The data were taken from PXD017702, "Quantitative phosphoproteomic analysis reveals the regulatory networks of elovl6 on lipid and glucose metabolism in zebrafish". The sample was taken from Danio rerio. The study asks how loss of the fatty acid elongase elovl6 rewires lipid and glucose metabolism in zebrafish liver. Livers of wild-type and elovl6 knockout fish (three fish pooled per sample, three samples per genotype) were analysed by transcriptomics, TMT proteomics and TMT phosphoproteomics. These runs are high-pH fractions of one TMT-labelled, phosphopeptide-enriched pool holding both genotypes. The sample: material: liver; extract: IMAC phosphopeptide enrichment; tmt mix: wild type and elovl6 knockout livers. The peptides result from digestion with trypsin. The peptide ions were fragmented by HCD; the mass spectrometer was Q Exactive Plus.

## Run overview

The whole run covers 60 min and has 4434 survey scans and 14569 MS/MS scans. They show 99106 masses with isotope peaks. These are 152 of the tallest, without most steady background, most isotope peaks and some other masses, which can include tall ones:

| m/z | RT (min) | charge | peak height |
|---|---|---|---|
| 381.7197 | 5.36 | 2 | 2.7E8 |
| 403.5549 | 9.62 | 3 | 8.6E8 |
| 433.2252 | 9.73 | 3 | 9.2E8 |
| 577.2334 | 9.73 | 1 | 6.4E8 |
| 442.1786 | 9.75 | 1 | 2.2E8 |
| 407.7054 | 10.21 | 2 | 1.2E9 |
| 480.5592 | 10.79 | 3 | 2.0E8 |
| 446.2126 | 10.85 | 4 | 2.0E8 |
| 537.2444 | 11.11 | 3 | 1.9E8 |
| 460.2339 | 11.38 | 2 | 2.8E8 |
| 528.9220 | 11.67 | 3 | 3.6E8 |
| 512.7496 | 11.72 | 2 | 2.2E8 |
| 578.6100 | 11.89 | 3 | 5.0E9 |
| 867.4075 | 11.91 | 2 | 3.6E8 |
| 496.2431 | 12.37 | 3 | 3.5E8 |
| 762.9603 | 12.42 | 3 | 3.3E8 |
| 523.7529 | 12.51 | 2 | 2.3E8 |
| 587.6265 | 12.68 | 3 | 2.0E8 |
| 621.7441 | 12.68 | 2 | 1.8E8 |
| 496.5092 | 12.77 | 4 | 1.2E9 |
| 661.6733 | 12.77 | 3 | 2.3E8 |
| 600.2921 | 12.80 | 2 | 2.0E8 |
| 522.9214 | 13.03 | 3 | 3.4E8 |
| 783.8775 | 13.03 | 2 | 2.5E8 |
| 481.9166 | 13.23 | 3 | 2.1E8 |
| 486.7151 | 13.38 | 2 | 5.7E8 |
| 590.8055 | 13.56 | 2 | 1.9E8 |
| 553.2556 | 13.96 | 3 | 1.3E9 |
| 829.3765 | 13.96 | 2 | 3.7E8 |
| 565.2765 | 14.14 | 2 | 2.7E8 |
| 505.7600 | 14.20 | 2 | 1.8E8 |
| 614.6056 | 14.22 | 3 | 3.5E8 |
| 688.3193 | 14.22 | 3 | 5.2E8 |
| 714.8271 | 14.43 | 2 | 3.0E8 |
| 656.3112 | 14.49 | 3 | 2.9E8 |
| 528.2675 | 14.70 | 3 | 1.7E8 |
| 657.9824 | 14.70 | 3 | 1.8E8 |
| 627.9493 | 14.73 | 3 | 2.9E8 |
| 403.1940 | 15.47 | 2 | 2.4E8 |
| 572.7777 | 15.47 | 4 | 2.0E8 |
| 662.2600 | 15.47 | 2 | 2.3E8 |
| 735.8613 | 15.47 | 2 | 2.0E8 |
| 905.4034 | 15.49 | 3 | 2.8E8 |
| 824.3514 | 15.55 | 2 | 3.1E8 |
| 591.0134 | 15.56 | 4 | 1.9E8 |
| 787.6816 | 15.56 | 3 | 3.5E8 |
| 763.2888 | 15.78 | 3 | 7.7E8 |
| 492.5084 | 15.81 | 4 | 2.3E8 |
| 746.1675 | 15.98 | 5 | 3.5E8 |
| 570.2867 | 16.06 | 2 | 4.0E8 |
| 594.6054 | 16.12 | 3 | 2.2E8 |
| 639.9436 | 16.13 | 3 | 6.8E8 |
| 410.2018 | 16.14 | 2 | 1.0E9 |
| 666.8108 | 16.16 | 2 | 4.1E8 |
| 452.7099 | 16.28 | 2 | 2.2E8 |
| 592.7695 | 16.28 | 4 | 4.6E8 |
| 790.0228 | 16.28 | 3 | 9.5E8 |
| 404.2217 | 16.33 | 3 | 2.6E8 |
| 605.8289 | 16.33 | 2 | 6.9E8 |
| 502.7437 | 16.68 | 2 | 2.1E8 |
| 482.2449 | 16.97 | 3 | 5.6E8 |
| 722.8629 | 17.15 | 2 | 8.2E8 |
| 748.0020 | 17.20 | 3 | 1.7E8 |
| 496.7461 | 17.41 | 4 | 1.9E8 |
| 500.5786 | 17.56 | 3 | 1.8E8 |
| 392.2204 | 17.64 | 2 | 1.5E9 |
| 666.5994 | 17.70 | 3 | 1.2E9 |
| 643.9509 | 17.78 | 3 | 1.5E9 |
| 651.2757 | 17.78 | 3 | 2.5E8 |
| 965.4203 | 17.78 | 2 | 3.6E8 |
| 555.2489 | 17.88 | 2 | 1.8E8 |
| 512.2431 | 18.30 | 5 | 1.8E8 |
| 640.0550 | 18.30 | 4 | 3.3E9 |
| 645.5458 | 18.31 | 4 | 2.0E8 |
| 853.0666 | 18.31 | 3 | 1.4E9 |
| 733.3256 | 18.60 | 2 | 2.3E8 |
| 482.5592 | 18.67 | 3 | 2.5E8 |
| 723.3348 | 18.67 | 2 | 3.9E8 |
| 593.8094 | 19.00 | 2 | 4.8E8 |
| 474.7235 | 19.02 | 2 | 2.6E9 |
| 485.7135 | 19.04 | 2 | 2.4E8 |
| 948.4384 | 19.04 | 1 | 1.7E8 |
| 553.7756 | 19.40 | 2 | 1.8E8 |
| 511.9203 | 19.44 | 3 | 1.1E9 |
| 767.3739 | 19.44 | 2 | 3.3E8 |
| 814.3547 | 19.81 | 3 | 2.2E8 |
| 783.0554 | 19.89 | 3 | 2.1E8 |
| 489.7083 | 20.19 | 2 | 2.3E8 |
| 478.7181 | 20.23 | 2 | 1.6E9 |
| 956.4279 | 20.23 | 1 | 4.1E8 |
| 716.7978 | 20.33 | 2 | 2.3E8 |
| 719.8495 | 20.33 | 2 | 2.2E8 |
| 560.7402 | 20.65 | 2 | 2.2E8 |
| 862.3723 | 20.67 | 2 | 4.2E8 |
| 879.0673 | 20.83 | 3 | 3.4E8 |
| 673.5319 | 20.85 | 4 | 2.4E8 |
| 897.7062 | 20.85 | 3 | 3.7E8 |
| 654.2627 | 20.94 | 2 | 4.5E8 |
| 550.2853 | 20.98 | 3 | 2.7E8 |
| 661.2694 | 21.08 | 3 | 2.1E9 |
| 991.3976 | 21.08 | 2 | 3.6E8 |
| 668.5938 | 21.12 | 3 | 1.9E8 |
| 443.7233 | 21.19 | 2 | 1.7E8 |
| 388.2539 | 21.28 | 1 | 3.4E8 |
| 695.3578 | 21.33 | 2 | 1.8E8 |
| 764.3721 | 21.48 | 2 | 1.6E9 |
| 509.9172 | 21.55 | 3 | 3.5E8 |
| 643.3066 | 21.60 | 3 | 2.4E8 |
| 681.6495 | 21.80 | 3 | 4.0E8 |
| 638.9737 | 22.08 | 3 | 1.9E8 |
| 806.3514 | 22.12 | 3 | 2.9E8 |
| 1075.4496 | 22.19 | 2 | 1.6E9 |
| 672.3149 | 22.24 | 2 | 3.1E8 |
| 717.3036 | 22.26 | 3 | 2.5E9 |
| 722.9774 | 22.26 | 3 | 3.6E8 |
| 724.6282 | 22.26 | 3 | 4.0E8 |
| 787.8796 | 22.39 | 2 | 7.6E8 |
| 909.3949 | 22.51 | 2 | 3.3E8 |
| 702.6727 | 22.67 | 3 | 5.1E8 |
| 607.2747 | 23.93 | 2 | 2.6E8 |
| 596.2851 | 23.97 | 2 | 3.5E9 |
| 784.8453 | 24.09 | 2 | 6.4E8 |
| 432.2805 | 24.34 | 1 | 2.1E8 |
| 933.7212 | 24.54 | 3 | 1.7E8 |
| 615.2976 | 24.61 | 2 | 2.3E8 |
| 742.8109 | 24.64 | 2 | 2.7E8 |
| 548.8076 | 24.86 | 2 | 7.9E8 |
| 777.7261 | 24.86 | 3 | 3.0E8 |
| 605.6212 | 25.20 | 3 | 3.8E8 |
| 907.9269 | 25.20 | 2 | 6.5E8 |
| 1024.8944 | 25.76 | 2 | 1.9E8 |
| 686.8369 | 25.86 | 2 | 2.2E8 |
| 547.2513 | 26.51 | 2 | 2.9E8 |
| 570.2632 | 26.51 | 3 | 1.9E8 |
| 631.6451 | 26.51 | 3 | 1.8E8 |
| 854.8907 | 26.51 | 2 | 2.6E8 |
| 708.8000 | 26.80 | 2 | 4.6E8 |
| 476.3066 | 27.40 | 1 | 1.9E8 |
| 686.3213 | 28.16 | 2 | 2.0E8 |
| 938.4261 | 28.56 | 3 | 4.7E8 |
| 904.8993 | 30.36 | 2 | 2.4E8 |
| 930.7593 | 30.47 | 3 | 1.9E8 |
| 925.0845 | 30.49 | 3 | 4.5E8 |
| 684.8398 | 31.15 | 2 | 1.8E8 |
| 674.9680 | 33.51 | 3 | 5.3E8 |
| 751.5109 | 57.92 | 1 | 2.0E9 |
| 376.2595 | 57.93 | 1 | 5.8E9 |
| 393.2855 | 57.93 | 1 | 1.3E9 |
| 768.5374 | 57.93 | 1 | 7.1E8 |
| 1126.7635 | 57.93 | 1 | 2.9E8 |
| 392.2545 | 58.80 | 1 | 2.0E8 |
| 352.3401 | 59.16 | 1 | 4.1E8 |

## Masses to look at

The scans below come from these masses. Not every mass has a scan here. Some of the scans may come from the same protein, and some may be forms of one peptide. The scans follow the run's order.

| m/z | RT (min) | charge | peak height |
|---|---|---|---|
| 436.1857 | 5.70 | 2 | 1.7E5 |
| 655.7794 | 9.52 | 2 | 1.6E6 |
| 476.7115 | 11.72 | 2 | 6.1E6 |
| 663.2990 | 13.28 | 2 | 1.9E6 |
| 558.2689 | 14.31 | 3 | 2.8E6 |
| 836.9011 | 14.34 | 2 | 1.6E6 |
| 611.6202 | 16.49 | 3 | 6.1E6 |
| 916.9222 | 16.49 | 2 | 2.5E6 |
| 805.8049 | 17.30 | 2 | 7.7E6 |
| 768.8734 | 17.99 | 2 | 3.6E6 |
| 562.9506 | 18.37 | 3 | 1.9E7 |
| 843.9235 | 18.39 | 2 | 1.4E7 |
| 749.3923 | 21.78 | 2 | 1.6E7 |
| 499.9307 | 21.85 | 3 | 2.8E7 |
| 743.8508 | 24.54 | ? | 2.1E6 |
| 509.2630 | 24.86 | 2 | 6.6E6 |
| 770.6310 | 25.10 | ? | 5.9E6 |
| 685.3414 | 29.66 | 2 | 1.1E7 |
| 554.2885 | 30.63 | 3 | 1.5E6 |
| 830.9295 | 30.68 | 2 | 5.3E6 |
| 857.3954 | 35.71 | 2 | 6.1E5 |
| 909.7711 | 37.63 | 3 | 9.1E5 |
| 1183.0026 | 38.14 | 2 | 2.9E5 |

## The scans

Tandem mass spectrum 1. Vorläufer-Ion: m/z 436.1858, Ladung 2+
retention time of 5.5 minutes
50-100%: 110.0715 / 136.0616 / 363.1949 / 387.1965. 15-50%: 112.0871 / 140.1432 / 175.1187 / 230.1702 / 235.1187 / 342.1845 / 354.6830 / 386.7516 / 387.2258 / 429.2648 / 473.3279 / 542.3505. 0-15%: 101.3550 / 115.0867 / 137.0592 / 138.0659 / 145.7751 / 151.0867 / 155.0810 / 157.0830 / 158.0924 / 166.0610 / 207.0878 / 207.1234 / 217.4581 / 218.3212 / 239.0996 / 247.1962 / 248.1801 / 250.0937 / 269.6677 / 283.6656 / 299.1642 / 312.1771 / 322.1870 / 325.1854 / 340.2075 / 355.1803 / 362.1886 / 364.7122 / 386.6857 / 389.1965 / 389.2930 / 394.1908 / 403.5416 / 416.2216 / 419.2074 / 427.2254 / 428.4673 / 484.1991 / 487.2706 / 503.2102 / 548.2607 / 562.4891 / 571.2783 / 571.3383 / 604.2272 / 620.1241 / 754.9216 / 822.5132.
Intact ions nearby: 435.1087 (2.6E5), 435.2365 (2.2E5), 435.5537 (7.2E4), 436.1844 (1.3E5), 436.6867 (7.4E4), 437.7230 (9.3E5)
Ion assignments: nothing assigned
Peptide call: not identified

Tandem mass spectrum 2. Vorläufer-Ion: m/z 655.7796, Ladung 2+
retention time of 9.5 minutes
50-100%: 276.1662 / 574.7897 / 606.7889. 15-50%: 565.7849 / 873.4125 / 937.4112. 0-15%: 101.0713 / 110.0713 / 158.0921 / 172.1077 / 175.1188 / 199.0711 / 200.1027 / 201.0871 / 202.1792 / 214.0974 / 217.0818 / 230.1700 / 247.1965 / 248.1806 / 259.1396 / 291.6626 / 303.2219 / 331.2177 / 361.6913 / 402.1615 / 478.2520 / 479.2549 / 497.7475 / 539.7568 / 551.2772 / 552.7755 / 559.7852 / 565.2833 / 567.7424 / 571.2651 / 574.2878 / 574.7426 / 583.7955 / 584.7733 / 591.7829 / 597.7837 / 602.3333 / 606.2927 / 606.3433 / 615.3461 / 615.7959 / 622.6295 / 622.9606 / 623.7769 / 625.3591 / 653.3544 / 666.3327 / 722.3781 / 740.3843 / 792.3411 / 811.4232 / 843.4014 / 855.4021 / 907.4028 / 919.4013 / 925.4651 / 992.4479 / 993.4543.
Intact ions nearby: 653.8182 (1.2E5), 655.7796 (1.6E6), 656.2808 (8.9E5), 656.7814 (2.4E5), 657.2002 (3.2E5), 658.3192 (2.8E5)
Ion assignments: y1 = 175.1188; y2 = 276.1662; b1 = 331.2177; b2 = 478.2520; b3 = 565.2833; b4 = 666.3327; y1-NH3 = 158.0921; y2-NH3 = 259.1396; b4-CH4SO = 602.3333; b7-H3PO4 = 937.4112; a1 = 303.2219; precursor-H3PO4++ = 606.7889; precursor-CH4SO++ = 623.7769; intact tag = 230.1700
Peptide call: [+229.1629]-TM[+15.9949]STS[+79.9663]SDTR
Confidence: low
Alternative assignments: [+229.1629]-TM[+15.9949]STSS[+79.9663]DTR (low)
Source protein: Capping protein, Arp2/3 and myosin-I linker protein 2 isoform X1 (carmil2, A0AC58HU45)

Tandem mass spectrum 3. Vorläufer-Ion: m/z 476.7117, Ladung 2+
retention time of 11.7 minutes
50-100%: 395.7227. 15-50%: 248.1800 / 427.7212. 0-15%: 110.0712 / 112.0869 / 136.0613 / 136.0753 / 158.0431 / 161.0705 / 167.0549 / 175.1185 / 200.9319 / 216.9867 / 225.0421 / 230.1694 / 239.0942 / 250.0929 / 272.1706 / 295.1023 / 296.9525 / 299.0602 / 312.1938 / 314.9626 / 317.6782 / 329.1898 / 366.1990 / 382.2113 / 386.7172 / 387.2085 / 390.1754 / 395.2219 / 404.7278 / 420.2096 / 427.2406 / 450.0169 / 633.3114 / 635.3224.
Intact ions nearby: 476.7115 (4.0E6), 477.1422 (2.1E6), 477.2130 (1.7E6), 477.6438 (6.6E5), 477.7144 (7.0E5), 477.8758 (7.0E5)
Ion assignments: nothing assigned
Peptide call: none found

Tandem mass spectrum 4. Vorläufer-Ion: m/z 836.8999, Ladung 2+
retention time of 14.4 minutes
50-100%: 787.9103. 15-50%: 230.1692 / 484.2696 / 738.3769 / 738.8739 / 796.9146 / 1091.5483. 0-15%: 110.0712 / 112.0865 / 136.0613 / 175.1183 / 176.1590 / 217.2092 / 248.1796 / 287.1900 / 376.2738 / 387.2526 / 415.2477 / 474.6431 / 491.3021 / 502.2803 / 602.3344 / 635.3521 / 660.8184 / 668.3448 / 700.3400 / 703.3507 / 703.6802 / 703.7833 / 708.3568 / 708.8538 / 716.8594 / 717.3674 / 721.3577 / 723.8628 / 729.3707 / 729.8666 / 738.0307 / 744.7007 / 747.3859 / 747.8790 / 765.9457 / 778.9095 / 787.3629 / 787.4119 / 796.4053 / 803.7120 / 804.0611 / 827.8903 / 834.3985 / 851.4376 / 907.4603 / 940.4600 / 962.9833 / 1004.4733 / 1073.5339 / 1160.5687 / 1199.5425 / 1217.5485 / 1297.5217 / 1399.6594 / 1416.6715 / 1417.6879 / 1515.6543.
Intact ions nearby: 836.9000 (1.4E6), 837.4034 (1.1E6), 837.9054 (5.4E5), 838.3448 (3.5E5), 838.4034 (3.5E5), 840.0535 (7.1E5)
Ion assignments: y1 = 376.2738; y2 = 491.3021; y4 = 635.3521; y7 = 907.4603; y9 = 1091.5483; b1 = 287.1900; b2 = 415.2477; b11 = 1297.5217; y9-H2O = 1073.5339; y10-H3PO4 = 1160.5687; b3-H3PO4 = 484.2696; b8-H3PO4 = 940.4600; b11-H3PO4 = 1199.5425; a2 = 387.2526; precursor-H3PO4++ = 787.9103; precursor-H2O++ = 827.8903; intact tag = 230.1692
Peptide call: [+229.1629]-GQS[+79.9663]PSGSQGSDK[+229.1629]
Confidence: high
Alternative assignments: [+229.1629]-GQSPS[+79.9663]GSQGSDK[+229.1629] (very low)
Source protein: Epidermal growth factor receptor kinase substrate 8-like protein 2 isoform X1 (eps8l2, A0AC58IWP4)

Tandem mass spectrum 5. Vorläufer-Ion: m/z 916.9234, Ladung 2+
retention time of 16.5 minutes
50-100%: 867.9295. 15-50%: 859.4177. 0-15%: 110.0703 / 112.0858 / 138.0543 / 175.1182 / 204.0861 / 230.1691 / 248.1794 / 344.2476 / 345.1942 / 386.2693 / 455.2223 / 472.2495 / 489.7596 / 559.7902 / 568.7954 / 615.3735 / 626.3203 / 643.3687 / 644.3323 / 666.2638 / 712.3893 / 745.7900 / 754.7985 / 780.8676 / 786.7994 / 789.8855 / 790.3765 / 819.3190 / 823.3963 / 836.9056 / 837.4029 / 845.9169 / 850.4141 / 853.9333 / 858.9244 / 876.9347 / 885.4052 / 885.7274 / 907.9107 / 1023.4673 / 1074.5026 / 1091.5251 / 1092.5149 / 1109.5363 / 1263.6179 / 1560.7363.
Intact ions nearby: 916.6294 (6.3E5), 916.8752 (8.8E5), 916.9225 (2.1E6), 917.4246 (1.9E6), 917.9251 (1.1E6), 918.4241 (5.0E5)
Ion assignments: y1 = 175.1182; y4 = 472.2495; y6 = 644.3323; y9 = 1023.4673; b1 = 386.2693; b3 = 643.3687; y4-NH3 = 455.2223; y6-H2O = 626.3203; b4-H3PO4 = 712.3893; b7-H3PO4 = 1091.5251; b9-H3PO4 = 1263.6179; b12-H3PO4 = 1560.7363; b12-H3PO4++ = 780.8676; a3 = 615.3735; precursor-H3PO4++ = 867.9295; precursor-H2O++ = 907.9107; immonium R-NH3 = 112.0858; intact tag = 230.1691
Peptide call: [+229.1629]-RQES[+79.9663]YTDATPAER
Confidence: high
Alternative assignments: [+229.1629]-RQESYTDAT[+79.9663]PAER (very low)
Source protein: TRAF3-interacting protein 1 (traf3ip1, Q6PGZ3)

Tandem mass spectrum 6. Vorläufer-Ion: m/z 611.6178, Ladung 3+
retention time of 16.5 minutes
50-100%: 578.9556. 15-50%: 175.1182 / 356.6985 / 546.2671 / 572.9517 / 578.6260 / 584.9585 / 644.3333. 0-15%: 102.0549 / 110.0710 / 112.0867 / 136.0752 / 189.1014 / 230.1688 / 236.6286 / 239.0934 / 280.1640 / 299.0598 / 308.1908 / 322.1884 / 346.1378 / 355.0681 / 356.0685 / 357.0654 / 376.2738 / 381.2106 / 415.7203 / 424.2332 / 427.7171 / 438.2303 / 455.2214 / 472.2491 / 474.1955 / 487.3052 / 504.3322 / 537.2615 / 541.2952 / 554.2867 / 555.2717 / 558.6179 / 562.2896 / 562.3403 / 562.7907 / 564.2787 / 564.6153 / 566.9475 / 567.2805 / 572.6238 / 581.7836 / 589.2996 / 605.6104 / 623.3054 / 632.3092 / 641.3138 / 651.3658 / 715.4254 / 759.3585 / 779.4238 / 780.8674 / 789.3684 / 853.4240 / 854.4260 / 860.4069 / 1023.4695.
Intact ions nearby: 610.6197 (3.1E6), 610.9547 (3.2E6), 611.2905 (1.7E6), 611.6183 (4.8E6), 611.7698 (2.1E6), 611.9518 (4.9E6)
The same neutral mass as scan 5, at another charge and at about the same time. Recurring here: scan 5's y1, y4, y6 and y9.
Ion assignments: y1 = 175.1182; y4 = 472.2491; y4++ = 236.6286; y6 = 644.3333; y7 = 759.3585; y8 = 860.4069; y9 = 1023.4695; b3++ = 322.1884; y4-NH3 = 455.2214; b4-H3PO4++ = 356.6985; b5-H3PO4++ = 438.2303; b7-H3PO4++ = 546.2671; b8-H3PO4++ = 581.7836; b9-H3PO4++ = 632.3092; b12-H3PO4++ = 780.8674; precursor-H3PO4+++ = 578.9556; precursor-H2O+++ = 605.6104; immonium E = 102.0549; immonium R-NH3 = 112.0867; immonium Y = 136.0752; intact tag = 230.1688
Peptide call: [+229.1629]-RQES[+79.9663]YTDATPAER
Confidence: very high
Source protein: TRAF3-interacting protein 1 (traf3ip1, Q6PGZ3)

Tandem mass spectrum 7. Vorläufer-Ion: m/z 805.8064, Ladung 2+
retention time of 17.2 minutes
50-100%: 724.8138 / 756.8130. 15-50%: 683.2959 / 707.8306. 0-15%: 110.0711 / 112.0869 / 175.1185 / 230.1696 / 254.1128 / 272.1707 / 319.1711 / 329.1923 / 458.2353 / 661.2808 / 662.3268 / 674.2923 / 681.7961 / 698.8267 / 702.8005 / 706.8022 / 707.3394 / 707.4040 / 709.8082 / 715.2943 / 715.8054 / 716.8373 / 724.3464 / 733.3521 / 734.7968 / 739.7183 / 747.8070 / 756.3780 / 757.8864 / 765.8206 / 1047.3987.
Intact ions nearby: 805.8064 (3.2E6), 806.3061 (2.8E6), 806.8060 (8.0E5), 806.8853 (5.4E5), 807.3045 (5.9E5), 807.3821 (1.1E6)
Ion assignments: y1 = 175.1185; y2 = 272.1707; y3 = 329.1923; y4 = 458.2353; precursor-H3PO4++ = 756.8130; immonium R-NH3 = 112.0869; intact tag = 230.1696
Peptide call: [+229.1629]-S[+79.9663]VC[+57.0215]S[+79.9663]ENSEGPR
Confidence: very low
Alternative assignments: [+229.1629]-S[+79.9663]VC[+57.0215]SENS[+79.9663]EGPR (very low); [+229.1629]-SVC[+57.0215]S[+79.9663]ENS[+79.9663]EGPR (very low)
Source protein: U3 small nucleolar RNA-associated protein 18 homolog isoform X1 (utp18, A0AC58HZ24), if the peptide is right

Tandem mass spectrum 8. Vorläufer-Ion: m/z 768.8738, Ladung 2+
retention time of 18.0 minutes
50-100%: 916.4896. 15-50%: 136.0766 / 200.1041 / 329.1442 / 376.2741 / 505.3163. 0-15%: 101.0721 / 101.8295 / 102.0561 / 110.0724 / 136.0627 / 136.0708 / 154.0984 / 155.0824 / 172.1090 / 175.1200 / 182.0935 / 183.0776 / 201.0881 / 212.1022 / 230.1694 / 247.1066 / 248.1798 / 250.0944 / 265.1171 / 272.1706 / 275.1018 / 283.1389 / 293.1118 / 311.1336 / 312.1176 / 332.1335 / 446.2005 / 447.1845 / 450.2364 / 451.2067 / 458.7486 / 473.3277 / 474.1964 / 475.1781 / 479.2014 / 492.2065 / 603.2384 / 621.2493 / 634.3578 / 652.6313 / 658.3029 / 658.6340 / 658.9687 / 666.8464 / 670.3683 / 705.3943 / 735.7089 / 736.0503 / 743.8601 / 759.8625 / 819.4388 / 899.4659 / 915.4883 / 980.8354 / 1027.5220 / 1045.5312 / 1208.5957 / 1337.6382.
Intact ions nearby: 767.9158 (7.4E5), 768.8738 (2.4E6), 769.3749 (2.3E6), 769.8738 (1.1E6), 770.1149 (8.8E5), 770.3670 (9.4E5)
Ion assignments: y1 = 376.2741; y2 = 505.3163; y3 = 634.3578; y4 = 705.3943; y5 = 819.4388; y6 = 916.4896; y6++ = 458.7486; y7 = 1045.5312; y8 = 1208.5957; y9 = 1337.6382; b2 = 200.1041; b3 = 329.1442; b4 = 492.2065; b5 = 621.2493; y6-NH3 = 899.4659; y6-NH3++ = 450.2364; y7-H2O = 1027.5220; b2-H2O = 182.0935; b2-NH3 = 183.0776; b3-H2O = 311.1336; b3-NH3 = 312.1176; b4-H2O = 474.1964; b4-NH3 = 475.1781; b5-H2O = 603.2384; a1 = 101.0721; a2 = 172.1090; precursor-H2O++ = 759.8625; AE internal = 201.0881; PN internal = 212.1022; EY-CO internal = 265.1171; EY-H2O internal = 275.1018; PNA internal = 283.1389; EY internal = 293.1118; immonium E = 102.0561; immonium Y = 136.0766; intact tag = 230.1694
Peptide call: QAEYEPNAEEK[+229.1629]
Confidence: very high
Source protein: Coiled-coil domain-containing 97 (ccdc97, E7FBN4)

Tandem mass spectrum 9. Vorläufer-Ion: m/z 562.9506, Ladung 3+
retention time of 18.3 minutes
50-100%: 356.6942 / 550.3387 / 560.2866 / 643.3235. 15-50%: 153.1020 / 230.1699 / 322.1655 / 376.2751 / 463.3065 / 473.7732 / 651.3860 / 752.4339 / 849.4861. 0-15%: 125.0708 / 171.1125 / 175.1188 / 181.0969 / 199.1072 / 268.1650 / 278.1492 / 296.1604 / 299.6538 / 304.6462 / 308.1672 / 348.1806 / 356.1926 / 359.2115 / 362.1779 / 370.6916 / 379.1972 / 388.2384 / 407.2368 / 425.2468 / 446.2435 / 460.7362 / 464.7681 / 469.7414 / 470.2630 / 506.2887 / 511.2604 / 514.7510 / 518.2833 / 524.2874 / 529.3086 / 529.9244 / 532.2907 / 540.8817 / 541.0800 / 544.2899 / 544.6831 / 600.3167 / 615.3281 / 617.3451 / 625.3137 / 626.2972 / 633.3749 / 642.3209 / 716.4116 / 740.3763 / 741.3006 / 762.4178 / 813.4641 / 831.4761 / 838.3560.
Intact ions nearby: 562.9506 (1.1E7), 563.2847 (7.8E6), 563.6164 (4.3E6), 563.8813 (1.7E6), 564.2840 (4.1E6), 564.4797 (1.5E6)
Ion assignments: y1 = 376.2751; y2 = 463.3065; y3 = 550.3387; y4 = 651.3860; y5 = 752.4339; y6 = 849.4861; y6++ = 425.2468; y7++ = 473.7732; b1 = 359.2115; b2 = 446.2435; b3 = 560.2866; b4 = 741.3006; b5 = 838.3560; y4-H2O = 633.3749; y6-H2O = 831.4761; y7-H2O++ = 464.7681; b4-H3PO4 = 643.3235; b5-H3PO4 = 740.3763; a3 = 532.2907; PT-CO internal = 171.1125; PT-H2O internal = 181.0969; PT internal = 199.1072; PPT-H2O internal = 278.1492; PPT internal = 296.1604; intact tag = 230.1699
Peptide call: [+229.1629]-ESNT[+79.9663]PPTTSSK[+229.1629]
Confidence: very high
Source protein: Si:dkey-29p10.4 (si:dkey-29p10.4, A3KQE0)

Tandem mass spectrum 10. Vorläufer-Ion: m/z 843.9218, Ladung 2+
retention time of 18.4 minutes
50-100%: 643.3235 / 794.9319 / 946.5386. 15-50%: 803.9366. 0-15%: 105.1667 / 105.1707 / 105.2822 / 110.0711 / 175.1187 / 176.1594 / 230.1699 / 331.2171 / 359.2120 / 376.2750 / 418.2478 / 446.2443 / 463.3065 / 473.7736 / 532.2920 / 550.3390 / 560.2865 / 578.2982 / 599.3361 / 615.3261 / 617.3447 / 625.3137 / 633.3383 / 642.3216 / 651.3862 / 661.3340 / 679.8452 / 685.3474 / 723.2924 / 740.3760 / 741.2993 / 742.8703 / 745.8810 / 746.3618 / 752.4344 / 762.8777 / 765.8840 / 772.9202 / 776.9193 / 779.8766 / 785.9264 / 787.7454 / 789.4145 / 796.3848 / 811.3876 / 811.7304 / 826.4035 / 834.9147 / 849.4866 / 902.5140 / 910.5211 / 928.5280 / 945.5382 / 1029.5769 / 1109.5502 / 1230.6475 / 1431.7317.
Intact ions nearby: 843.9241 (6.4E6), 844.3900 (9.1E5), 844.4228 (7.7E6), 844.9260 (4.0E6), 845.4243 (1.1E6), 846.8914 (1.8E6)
The same neutral mass as scan 9, at another charge and at about the same time. The peaks in common include that scan's b4, y1, y2, y3, y4, y5, y6 and y7++.
Ion assignments: y1 = 376.2750; y2 = 463.3065; y3 = 550.3390; y4 = 651.3862; y5 = 752.4344; y6 = 849.4866; y7 = 946.5386; y7++ = 473.7736; b1 = 359.2120; b2 = 446.2443; b3 = 560.2865; b4 = 741.2993; y7-H2O = 928.5280; y8-H3PO4 = 1029.5769; y8-H2O = 1109.5502; y10-H3PO4 = 1230.6475; b4-H3PO4 = 643.3235; b4-H2O = 723.2924; b5-H3PO4 = 740.3760; a1 = 331.2171; a2 = 418.2478; a3 = 532.2920; precursor-H3PO4++ = 794.9319; precursor-H2O++ = 834.9147; intact tag = 230.1699
Peptide call: [+229.1629]-ESNT[+79.9663]PPTTSSK[+229.1629]
Confidence: very high
Source protein: Si:dkey-29p10.4 (si:dkey-29p10.4, A3KQE0)

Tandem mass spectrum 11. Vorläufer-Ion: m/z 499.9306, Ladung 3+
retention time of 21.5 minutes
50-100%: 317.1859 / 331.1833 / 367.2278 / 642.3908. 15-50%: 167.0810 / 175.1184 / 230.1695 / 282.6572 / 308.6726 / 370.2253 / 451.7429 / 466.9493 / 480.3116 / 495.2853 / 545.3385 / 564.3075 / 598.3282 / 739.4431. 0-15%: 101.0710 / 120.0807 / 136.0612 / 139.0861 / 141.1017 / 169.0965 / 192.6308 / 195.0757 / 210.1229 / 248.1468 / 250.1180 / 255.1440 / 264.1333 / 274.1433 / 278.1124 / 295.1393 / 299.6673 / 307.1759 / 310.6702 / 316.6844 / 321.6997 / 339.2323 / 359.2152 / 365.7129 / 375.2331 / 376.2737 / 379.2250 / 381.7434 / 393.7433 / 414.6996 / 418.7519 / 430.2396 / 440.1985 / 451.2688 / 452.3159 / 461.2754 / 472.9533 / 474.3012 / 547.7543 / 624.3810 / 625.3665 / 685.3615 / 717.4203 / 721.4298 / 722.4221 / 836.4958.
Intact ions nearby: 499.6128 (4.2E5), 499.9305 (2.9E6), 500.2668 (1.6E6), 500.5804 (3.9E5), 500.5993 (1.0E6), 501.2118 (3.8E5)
Ion assignments: y1 = 175.1184; y3 = 375.2331; y4 = 474.3012; y5 = 545.3385; y6 = 642.3908; y6++ = 321.6997; y7 = 739.4431; y7++ = 370.2253; y8 = 836.4958; y8++ = 418.7519; b1 = 367.2278; b2 = 495.2853; b2++ = 248.1468; y6-H2O = 624.3810; y6-NH3 = 625.3665; y7-H2O = 721.4298; y7-NH3 = 722.4221; b3-H3PO4 = 564.3075; b3-H3PO4++ = 282.6572; b4-H3PO4++ = 331.1833; a1 = 339.2323; PA-CO internal = 141.1017; PA internal = 169.0965; immonium Q = 101.0710; intact tag = 230.1695
Peptide call: [+229.1629]-HQS[+79.9663]PPPAVSLR
Confidence: very high
Source protein: LOW QUALITY PROTEIN: hyccin 2 (LOC100534965, A0AC58GTF4)

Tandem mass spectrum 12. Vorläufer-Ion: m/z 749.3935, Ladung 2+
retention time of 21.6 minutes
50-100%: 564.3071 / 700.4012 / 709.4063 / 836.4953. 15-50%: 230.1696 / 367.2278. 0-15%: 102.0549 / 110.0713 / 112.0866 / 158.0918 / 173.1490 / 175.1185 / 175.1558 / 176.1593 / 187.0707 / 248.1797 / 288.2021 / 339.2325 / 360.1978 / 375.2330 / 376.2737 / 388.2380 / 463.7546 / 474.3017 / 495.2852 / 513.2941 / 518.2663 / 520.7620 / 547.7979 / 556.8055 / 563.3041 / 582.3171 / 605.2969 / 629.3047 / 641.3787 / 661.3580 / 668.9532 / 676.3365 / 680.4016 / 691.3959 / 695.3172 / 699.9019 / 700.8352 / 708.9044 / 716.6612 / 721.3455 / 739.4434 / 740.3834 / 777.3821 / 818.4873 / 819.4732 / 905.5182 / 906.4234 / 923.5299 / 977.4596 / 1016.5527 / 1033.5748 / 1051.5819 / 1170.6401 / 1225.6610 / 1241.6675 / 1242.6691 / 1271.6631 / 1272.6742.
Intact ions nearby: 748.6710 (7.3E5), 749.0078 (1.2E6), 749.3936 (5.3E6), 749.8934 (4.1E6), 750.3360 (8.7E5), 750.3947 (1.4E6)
The same neutral mass as scan 11, in a different charge state and at about the same time. Recurring here: that scan's b1, b2, y1, y3, y4, y7 and y8.
Ion assignments: y1 = 175.1185; y2 = 288.2021; y3 = 375.2330; y4 = 474.3017; y7 = 739.4434; y8 = 836.4953; b1 = 367.2278; b2 = 495.2852; y1-NH3 = 158.0918; y8-H2O = 818.4873; y8-NH3 = 819.4732; y9-H3PO4 = 905.5182; y10-H3PO4 = 1033.5748; b3-H3PO4 = 564.3071; b4-H3PO4 = 661.3580; b7-H3PO4++ = 463.7546; b9-H3PO4++ = 556.8055; a1 = 339.2325; precursor-H3PO4++ = 700.4012; precursor-H2O++ = 740.3834; immonium H = 110.0713; immonium R-NH3 = 112.0866; intact tag = 230.1696
Peptide call: [+229.1629]-HQS[+79.9663]PPPAVSLR
Confidence: very high
Source protein: LOW QUALITY PROTEIN: hyccin 2 (LOC100534965, A0AC58GTF4)

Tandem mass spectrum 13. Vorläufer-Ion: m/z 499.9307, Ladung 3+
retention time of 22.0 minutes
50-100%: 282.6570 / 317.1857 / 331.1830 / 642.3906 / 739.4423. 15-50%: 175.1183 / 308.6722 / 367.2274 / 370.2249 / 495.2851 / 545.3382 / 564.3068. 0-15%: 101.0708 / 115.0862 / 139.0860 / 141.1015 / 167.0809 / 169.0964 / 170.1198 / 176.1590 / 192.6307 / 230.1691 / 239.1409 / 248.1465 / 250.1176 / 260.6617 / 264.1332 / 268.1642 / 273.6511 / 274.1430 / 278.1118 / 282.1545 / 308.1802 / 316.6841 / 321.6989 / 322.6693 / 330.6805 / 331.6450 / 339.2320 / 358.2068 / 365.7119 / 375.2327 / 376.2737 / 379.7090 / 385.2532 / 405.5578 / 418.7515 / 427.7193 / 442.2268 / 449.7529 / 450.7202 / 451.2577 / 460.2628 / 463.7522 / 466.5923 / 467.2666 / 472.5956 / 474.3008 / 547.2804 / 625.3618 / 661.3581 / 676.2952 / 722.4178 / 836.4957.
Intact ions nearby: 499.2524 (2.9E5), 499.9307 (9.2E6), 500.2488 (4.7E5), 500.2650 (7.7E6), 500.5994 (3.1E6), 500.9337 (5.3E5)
Same precursor as scan 11. Shared peaks include scan 11's y4, y5, y6, y6++, y7, y7++, y8 and y8++.
Ion assignments: y1 = 175.1183; y3 = 375.2327; y4 = 474.3008; y5 = 545.3382; y6 = 642.3906; y6++ = 321.6989; y7 = 739.4423; y7++ = 370.2249; y8 = 836.4957; y8++ = 418.7515; b1 = 367.2274; b2 = 495.2851; b2++ = 248.1465; b3++ = 331.6450; y3-NH3 = 358.2068; y6-NH3 = 625.3618; y7-NH3 = 722.4178; b2-H2O++ = 239.1409; b3-H3PO4 = 564.3068; b3-H3PO4++ = 282.6570; b4-H3PO4 = 661.3581; b4-H3PO4++ = 331.1830; b5-H3PO4++ = 379.7090; b7-H3PO4++ = 463.7522; a1 = 339.2320; precursor-H3PO4+++ = 467.2666; PA-CO internal = 141.1015; PA internal = 169.0964; PAV internal = 268.1642; immonium Q = 101.0708; intact tag = 230.1691
Peptide call: [+229.1629]-HQS[+79.9663]PPPAVSLR
Confidence: very high
Source protein: LOW QUALITY PROTEIN: hyccin 2 (LOC100534965, A0AC58GTF4)

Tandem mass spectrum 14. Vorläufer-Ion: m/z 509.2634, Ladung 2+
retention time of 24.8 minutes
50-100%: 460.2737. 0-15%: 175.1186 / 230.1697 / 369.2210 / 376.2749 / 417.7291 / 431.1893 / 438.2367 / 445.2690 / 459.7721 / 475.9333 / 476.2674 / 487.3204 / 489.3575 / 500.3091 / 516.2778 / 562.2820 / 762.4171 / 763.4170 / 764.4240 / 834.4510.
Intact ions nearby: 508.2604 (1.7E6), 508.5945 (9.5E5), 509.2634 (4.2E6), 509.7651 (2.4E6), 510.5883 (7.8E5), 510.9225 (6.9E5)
Ion assignments: nothing assigned
Peptide call: unknown

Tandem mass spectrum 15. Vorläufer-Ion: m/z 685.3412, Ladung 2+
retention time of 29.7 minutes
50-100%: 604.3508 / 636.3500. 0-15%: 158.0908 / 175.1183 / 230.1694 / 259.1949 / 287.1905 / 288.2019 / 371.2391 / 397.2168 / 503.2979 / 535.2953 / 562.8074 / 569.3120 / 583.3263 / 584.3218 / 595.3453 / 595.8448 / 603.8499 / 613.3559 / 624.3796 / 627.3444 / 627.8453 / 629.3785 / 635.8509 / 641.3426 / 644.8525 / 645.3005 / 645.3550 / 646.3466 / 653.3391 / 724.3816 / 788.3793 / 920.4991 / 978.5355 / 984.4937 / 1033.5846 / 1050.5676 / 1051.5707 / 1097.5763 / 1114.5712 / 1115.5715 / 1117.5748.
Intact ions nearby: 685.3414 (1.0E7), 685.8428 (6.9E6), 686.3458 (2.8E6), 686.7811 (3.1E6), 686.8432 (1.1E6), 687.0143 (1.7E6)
Ion assignments: y1 = 175.1183; y2 = 288.2019; b1 = 287.1905; b4 = 584.3218; b5 = 641.3426; b6 = 788.3793; y1-NH3 = 158.0908; y3-H3PO4 = 371.2391; b6-CH4SO = 724.3816; b8-H3PO4 = 984.4937; b9-H3PO4 = 1097.5763; a1 = 259.1949; precursor-H3PO4++ = 636.3500; precursor-CH4SO++ = 653.3391; intact tag = 230.1694
Peptide call: [+229.1629]-GPAEGM[+15.9949]LT[+79.9663]LR
Confidence: very high
Source protein: Epidermal growth factor receptor kinase substrate 8-like protein 2 isoform X1 (eps8l2, A0AC58IWP4)

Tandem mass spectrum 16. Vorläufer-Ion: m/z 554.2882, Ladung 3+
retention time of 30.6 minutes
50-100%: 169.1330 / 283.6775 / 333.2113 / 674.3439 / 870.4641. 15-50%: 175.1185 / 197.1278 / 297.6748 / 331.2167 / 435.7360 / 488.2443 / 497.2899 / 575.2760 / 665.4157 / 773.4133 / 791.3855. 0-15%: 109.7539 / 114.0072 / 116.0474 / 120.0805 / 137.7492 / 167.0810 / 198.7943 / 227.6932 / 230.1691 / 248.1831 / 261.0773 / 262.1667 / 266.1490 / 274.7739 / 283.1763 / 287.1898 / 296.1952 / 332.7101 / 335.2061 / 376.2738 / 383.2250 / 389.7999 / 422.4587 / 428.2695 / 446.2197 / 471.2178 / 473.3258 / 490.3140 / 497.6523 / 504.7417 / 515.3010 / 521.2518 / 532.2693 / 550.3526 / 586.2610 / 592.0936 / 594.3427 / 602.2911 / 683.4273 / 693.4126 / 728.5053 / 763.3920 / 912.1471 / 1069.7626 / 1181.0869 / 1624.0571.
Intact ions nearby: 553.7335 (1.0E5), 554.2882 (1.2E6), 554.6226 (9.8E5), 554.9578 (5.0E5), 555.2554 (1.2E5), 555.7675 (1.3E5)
Ion assignments: y1 = 175.1185; y4 = 488.2443; y5 = 575.2760; y6 = 674.3439; y7 = 773.4133; y8 = 870.4641; y8++ = 435.7360; b1 = 331.2167; b2 = 428.2695; b5 = 791.3855; y4-NH3 = 471.2178; b3-H3PO4 = 497.2899; b4-H3PO4 = 594.3427; b5-H3PO4 = 693.4126; a5 = 763.3920; PV-CO internal = 169.1330; PV internal = 197.1278; VPV internal = 296.1952; PVVS internal = 383.2250; intact tag = 230.1691
Peptide call: [+229.1629]-TPS[+79.9663]PVPVVSPSER
Confidence: very high
Source protein: Capping protein, Arp2/3 and myosin-I linker protein 2 isoform X1 (carmil2, A0AC58HU45)

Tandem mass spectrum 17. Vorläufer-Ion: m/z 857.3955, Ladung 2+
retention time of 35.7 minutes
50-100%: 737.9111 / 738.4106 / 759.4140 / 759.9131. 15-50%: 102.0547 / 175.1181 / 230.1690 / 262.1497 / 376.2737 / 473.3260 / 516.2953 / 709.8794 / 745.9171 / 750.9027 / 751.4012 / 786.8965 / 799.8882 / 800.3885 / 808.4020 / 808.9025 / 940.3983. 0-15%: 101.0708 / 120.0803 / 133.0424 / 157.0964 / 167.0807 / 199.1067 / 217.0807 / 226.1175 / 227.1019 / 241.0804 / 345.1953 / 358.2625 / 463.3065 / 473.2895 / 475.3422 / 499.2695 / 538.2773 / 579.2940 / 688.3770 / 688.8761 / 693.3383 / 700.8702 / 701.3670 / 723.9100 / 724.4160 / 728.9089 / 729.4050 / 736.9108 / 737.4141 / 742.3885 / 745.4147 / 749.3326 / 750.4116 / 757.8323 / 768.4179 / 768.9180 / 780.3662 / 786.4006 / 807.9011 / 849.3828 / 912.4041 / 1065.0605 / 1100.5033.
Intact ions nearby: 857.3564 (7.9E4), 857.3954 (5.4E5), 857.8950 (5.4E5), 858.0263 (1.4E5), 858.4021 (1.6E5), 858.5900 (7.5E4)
Ion assignments: nothing assigned
Peptide call: unknown

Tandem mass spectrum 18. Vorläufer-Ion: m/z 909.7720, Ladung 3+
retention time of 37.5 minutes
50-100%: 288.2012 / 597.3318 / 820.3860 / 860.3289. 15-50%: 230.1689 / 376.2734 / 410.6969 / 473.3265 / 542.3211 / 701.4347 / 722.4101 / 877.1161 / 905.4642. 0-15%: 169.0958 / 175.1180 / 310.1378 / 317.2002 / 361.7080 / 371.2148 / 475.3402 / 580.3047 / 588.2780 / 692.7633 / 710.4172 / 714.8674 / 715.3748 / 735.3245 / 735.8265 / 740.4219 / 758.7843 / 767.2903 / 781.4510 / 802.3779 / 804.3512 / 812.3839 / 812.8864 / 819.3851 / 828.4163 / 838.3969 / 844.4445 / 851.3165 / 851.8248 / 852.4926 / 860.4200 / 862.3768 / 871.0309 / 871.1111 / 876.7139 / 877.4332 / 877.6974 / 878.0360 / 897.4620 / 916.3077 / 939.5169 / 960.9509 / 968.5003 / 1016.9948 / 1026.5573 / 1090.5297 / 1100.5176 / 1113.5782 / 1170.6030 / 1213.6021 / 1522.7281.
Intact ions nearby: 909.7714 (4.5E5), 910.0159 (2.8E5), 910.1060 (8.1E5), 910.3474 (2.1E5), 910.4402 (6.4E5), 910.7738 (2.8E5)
Ion assignments: y1 = 175.1180; y2 = 288.2012; y5 = 597.3318; y6 = 710.4172; y7 = 781.4510; y8 = 852.4926; y9 = 939.5169; y10 = 1026.5573; y11 = 1113.5782; y12 = 1170.6030; y19++ = 905.4642; b1 = 317.2002; y5-NH3 = 580.3047; b3-H3PO4 = 542.3211; b5-H3PO4 = 820.3860; b5-H3PO4++ = 410.6969; b14-H3PO4++ = 802.3779; b19-H3PO4++ = 1016.9948; PPD internal = 310.1378; intact tag = 230.1689
Peptide call: [+229.1629]-SRS[+79.9663]PT[+79.9663]PPSTSGLGSSSAAIPPDLR
Confidence: low
Alternative assignments: [+229.1629]-SRS[+79.9663]PTPPSTS[+79.9663]GLGSSSAAIPPDLR (very low); [+229.1629]-SRS[+79.9663]PTPPS[+79.9663]TSGLGSSSAAIPPDLR (very low); [+229.1629]-SRS[+79.9663]PTPPST[+79.9663]SGLGSSSAAIPPDLR (very low)
Source protein: Calcium homeostasis endoplasmic reticulum protein isoform X1 (cherp, A0AB32T8Z4)

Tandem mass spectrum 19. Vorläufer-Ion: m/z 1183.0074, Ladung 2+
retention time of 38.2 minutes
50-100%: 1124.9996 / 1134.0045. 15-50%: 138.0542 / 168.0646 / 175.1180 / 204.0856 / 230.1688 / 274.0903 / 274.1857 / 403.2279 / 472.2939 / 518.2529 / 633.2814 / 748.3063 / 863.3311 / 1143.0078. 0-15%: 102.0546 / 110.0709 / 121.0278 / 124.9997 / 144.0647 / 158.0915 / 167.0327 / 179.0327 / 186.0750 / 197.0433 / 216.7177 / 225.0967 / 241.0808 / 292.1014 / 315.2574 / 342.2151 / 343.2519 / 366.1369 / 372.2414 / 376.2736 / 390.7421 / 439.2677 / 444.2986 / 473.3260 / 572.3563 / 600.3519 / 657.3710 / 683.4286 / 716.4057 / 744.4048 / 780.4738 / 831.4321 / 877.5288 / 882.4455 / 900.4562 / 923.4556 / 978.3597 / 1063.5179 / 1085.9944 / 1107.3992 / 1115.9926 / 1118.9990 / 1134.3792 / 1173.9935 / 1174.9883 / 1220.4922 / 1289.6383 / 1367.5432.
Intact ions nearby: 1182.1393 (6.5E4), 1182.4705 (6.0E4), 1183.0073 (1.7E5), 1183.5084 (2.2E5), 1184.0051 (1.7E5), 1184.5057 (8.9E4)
Ion assignments: y1 = 175.1180; y2 = 274.1857; y3 = 403.2279; y4 = 518.2529; y5 = 633.2814; y6 = 748.3063; y7 = 863.3311; y8 = 978.3597; y9 = 1107.3992; y10 = 1220.4922; y11 = 1367.5432; b1 = 343.2519; b2 = 472.2939; b3 = 600.3519; b4 = 657.3710; b5 = 744.4048; b6 = 831.4321; y1-NH3 = 158.0915; b7-H3PO4 = 900.4562; b10-H3PO4 = 1289.6383; a1 = 315.2574; a2 = 444.2986; a3 = 572.3563; a5 = 716.4057; precursor-H3PO4++ = 1134.0045; precursor-H2O++ = 1173.9935; immonium E = 102.0546; intact tag = 230.1688
Peptide call: [+229.1629]-LEQGSSS[+79.9663]FLEDDDDDEVR
Confidence: moderate
Alternative assignments: [+229.1629]-LEQGSS[+79.9663]SFLEDDDDDEVR (very low)
Source protein: U3 small nucleolar RNA-associated protein 18 homolog isoform X1 (utp18, A0AC58HZ24)

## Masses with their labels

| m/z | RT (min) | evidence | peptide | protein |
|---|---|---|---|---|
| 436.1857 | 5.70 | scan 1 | unknown | - |
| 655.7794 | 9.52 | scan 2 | [+229.1629]-TM[+15.9949]STS[+79.9663]SDTR (site uncertain) | carmil2 |
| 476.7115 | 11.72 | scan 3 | unknown | - |
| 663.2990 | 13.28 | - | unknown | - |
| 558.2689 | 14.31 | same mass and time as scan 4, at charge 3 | [+229.1629]-GQS[+79.9663]PSGSQGSDK[+229.1629] (site uncertain) | eps8l2 |
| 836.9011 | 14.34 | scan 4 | [+229.1629]-GQS[+79.9663]PSGSQGSDK[+229.1629] (site uncertain) | eps8l2 |
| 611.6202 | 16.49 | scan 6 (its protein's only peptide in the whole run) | [+229.1629]-RQES[+79.9663]YTDATPAER | traf3ip1 (rests on one peptide) |
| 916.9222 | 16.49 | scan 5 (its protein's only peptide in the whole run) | [+229.1629]-RQES[+79.9663]YTDATPAER (site uncertain) | traf3ip1 (rests on one peptide) |
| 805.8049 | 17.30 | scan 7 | [+229.1629]-S[+79.9663]VC[+57.0215]S[+79.9663]ENSEGPR (only a guess) | utp18, if the peptide is right |
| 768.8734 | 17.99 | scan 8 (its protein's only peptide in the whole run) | QAEYEPNAEEK[+229.1629] | ccdc97 (rests on one peptide) |
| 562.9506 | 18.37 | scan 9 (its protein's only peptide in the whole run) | [+229.1629]-ESNT[+79.9663]PPTTSSK[+229.1629] | si:dkey-29p10.4 (rests on one peptide) |
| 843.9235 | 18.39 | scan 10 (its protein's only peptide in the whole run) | [+229.1629]-ESNT[+79.9663]PPTTSSK[+229.1629] | si:dkey-29p10.4 (rests on one peptide) |
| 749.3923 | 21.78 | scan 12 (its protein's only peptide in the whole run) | [+229.1629]-HQS[+79.9663]PPPAVSLR | LOW QUALITY PROTEIN: hyccin 2 (A0AC58GTF4) (rests on one peptide) |
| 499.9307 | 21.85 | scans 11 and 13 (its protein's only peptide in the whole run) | [+229.1629]-HQS[+79.9663]PPPAVSLR | LOW QUALITY PROTEIN: hyccin 2 (A0AC58GTF4) (rests on one peptide) |
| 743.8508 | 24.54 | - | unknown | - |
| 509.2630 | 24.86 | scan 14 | unknown | - |
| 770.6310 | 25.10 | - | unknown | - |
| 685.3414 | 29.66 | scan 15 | [+229.1629]-GPAEGM[+15.9949]LT[+79.9663]LR | eps8l2 |
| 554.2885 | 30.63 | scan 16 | [+229.1629]-TPS[+79.9663]PVPVVSPSER | carmil2 |
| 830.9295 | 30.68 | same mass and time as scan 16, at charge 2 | [+229.1629]-TPS[+79.9663]PVPVVSPSER | carmil2 |
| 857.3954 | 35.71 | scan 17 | unknown | - |
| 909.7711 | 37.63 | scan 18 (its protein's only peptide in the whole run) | [+229.1629]-SRS[+79.9663]PT[+79.9663]PPSTSGLGSSSAAIPPDLR (site uncertain) | cherp (rests on one peptide) |
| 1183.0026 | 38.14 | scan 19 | [+229.1629]-LEQGSSS[+79.9663]FLEDDDDDEVR (site uncertain) | utp18 |

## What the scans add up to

- Scans 2 and 16: 2 peptides of Capping protein, Arp2/3 and myosin-I linker protein 2 isoform X1 (carmil2, A0AC58HU45). These scans cover residues 1284-1296 and 1412-1420 of its 1678 residues.
- Scans 4 and 15: 2 peptides of Epidermal growth factor receptor kinase substrate 8-like protein 2 isoform X1 (eps8l2, A0AC58IWP4). These scans cover residues 277-286 and 531-542 of its 670 residues.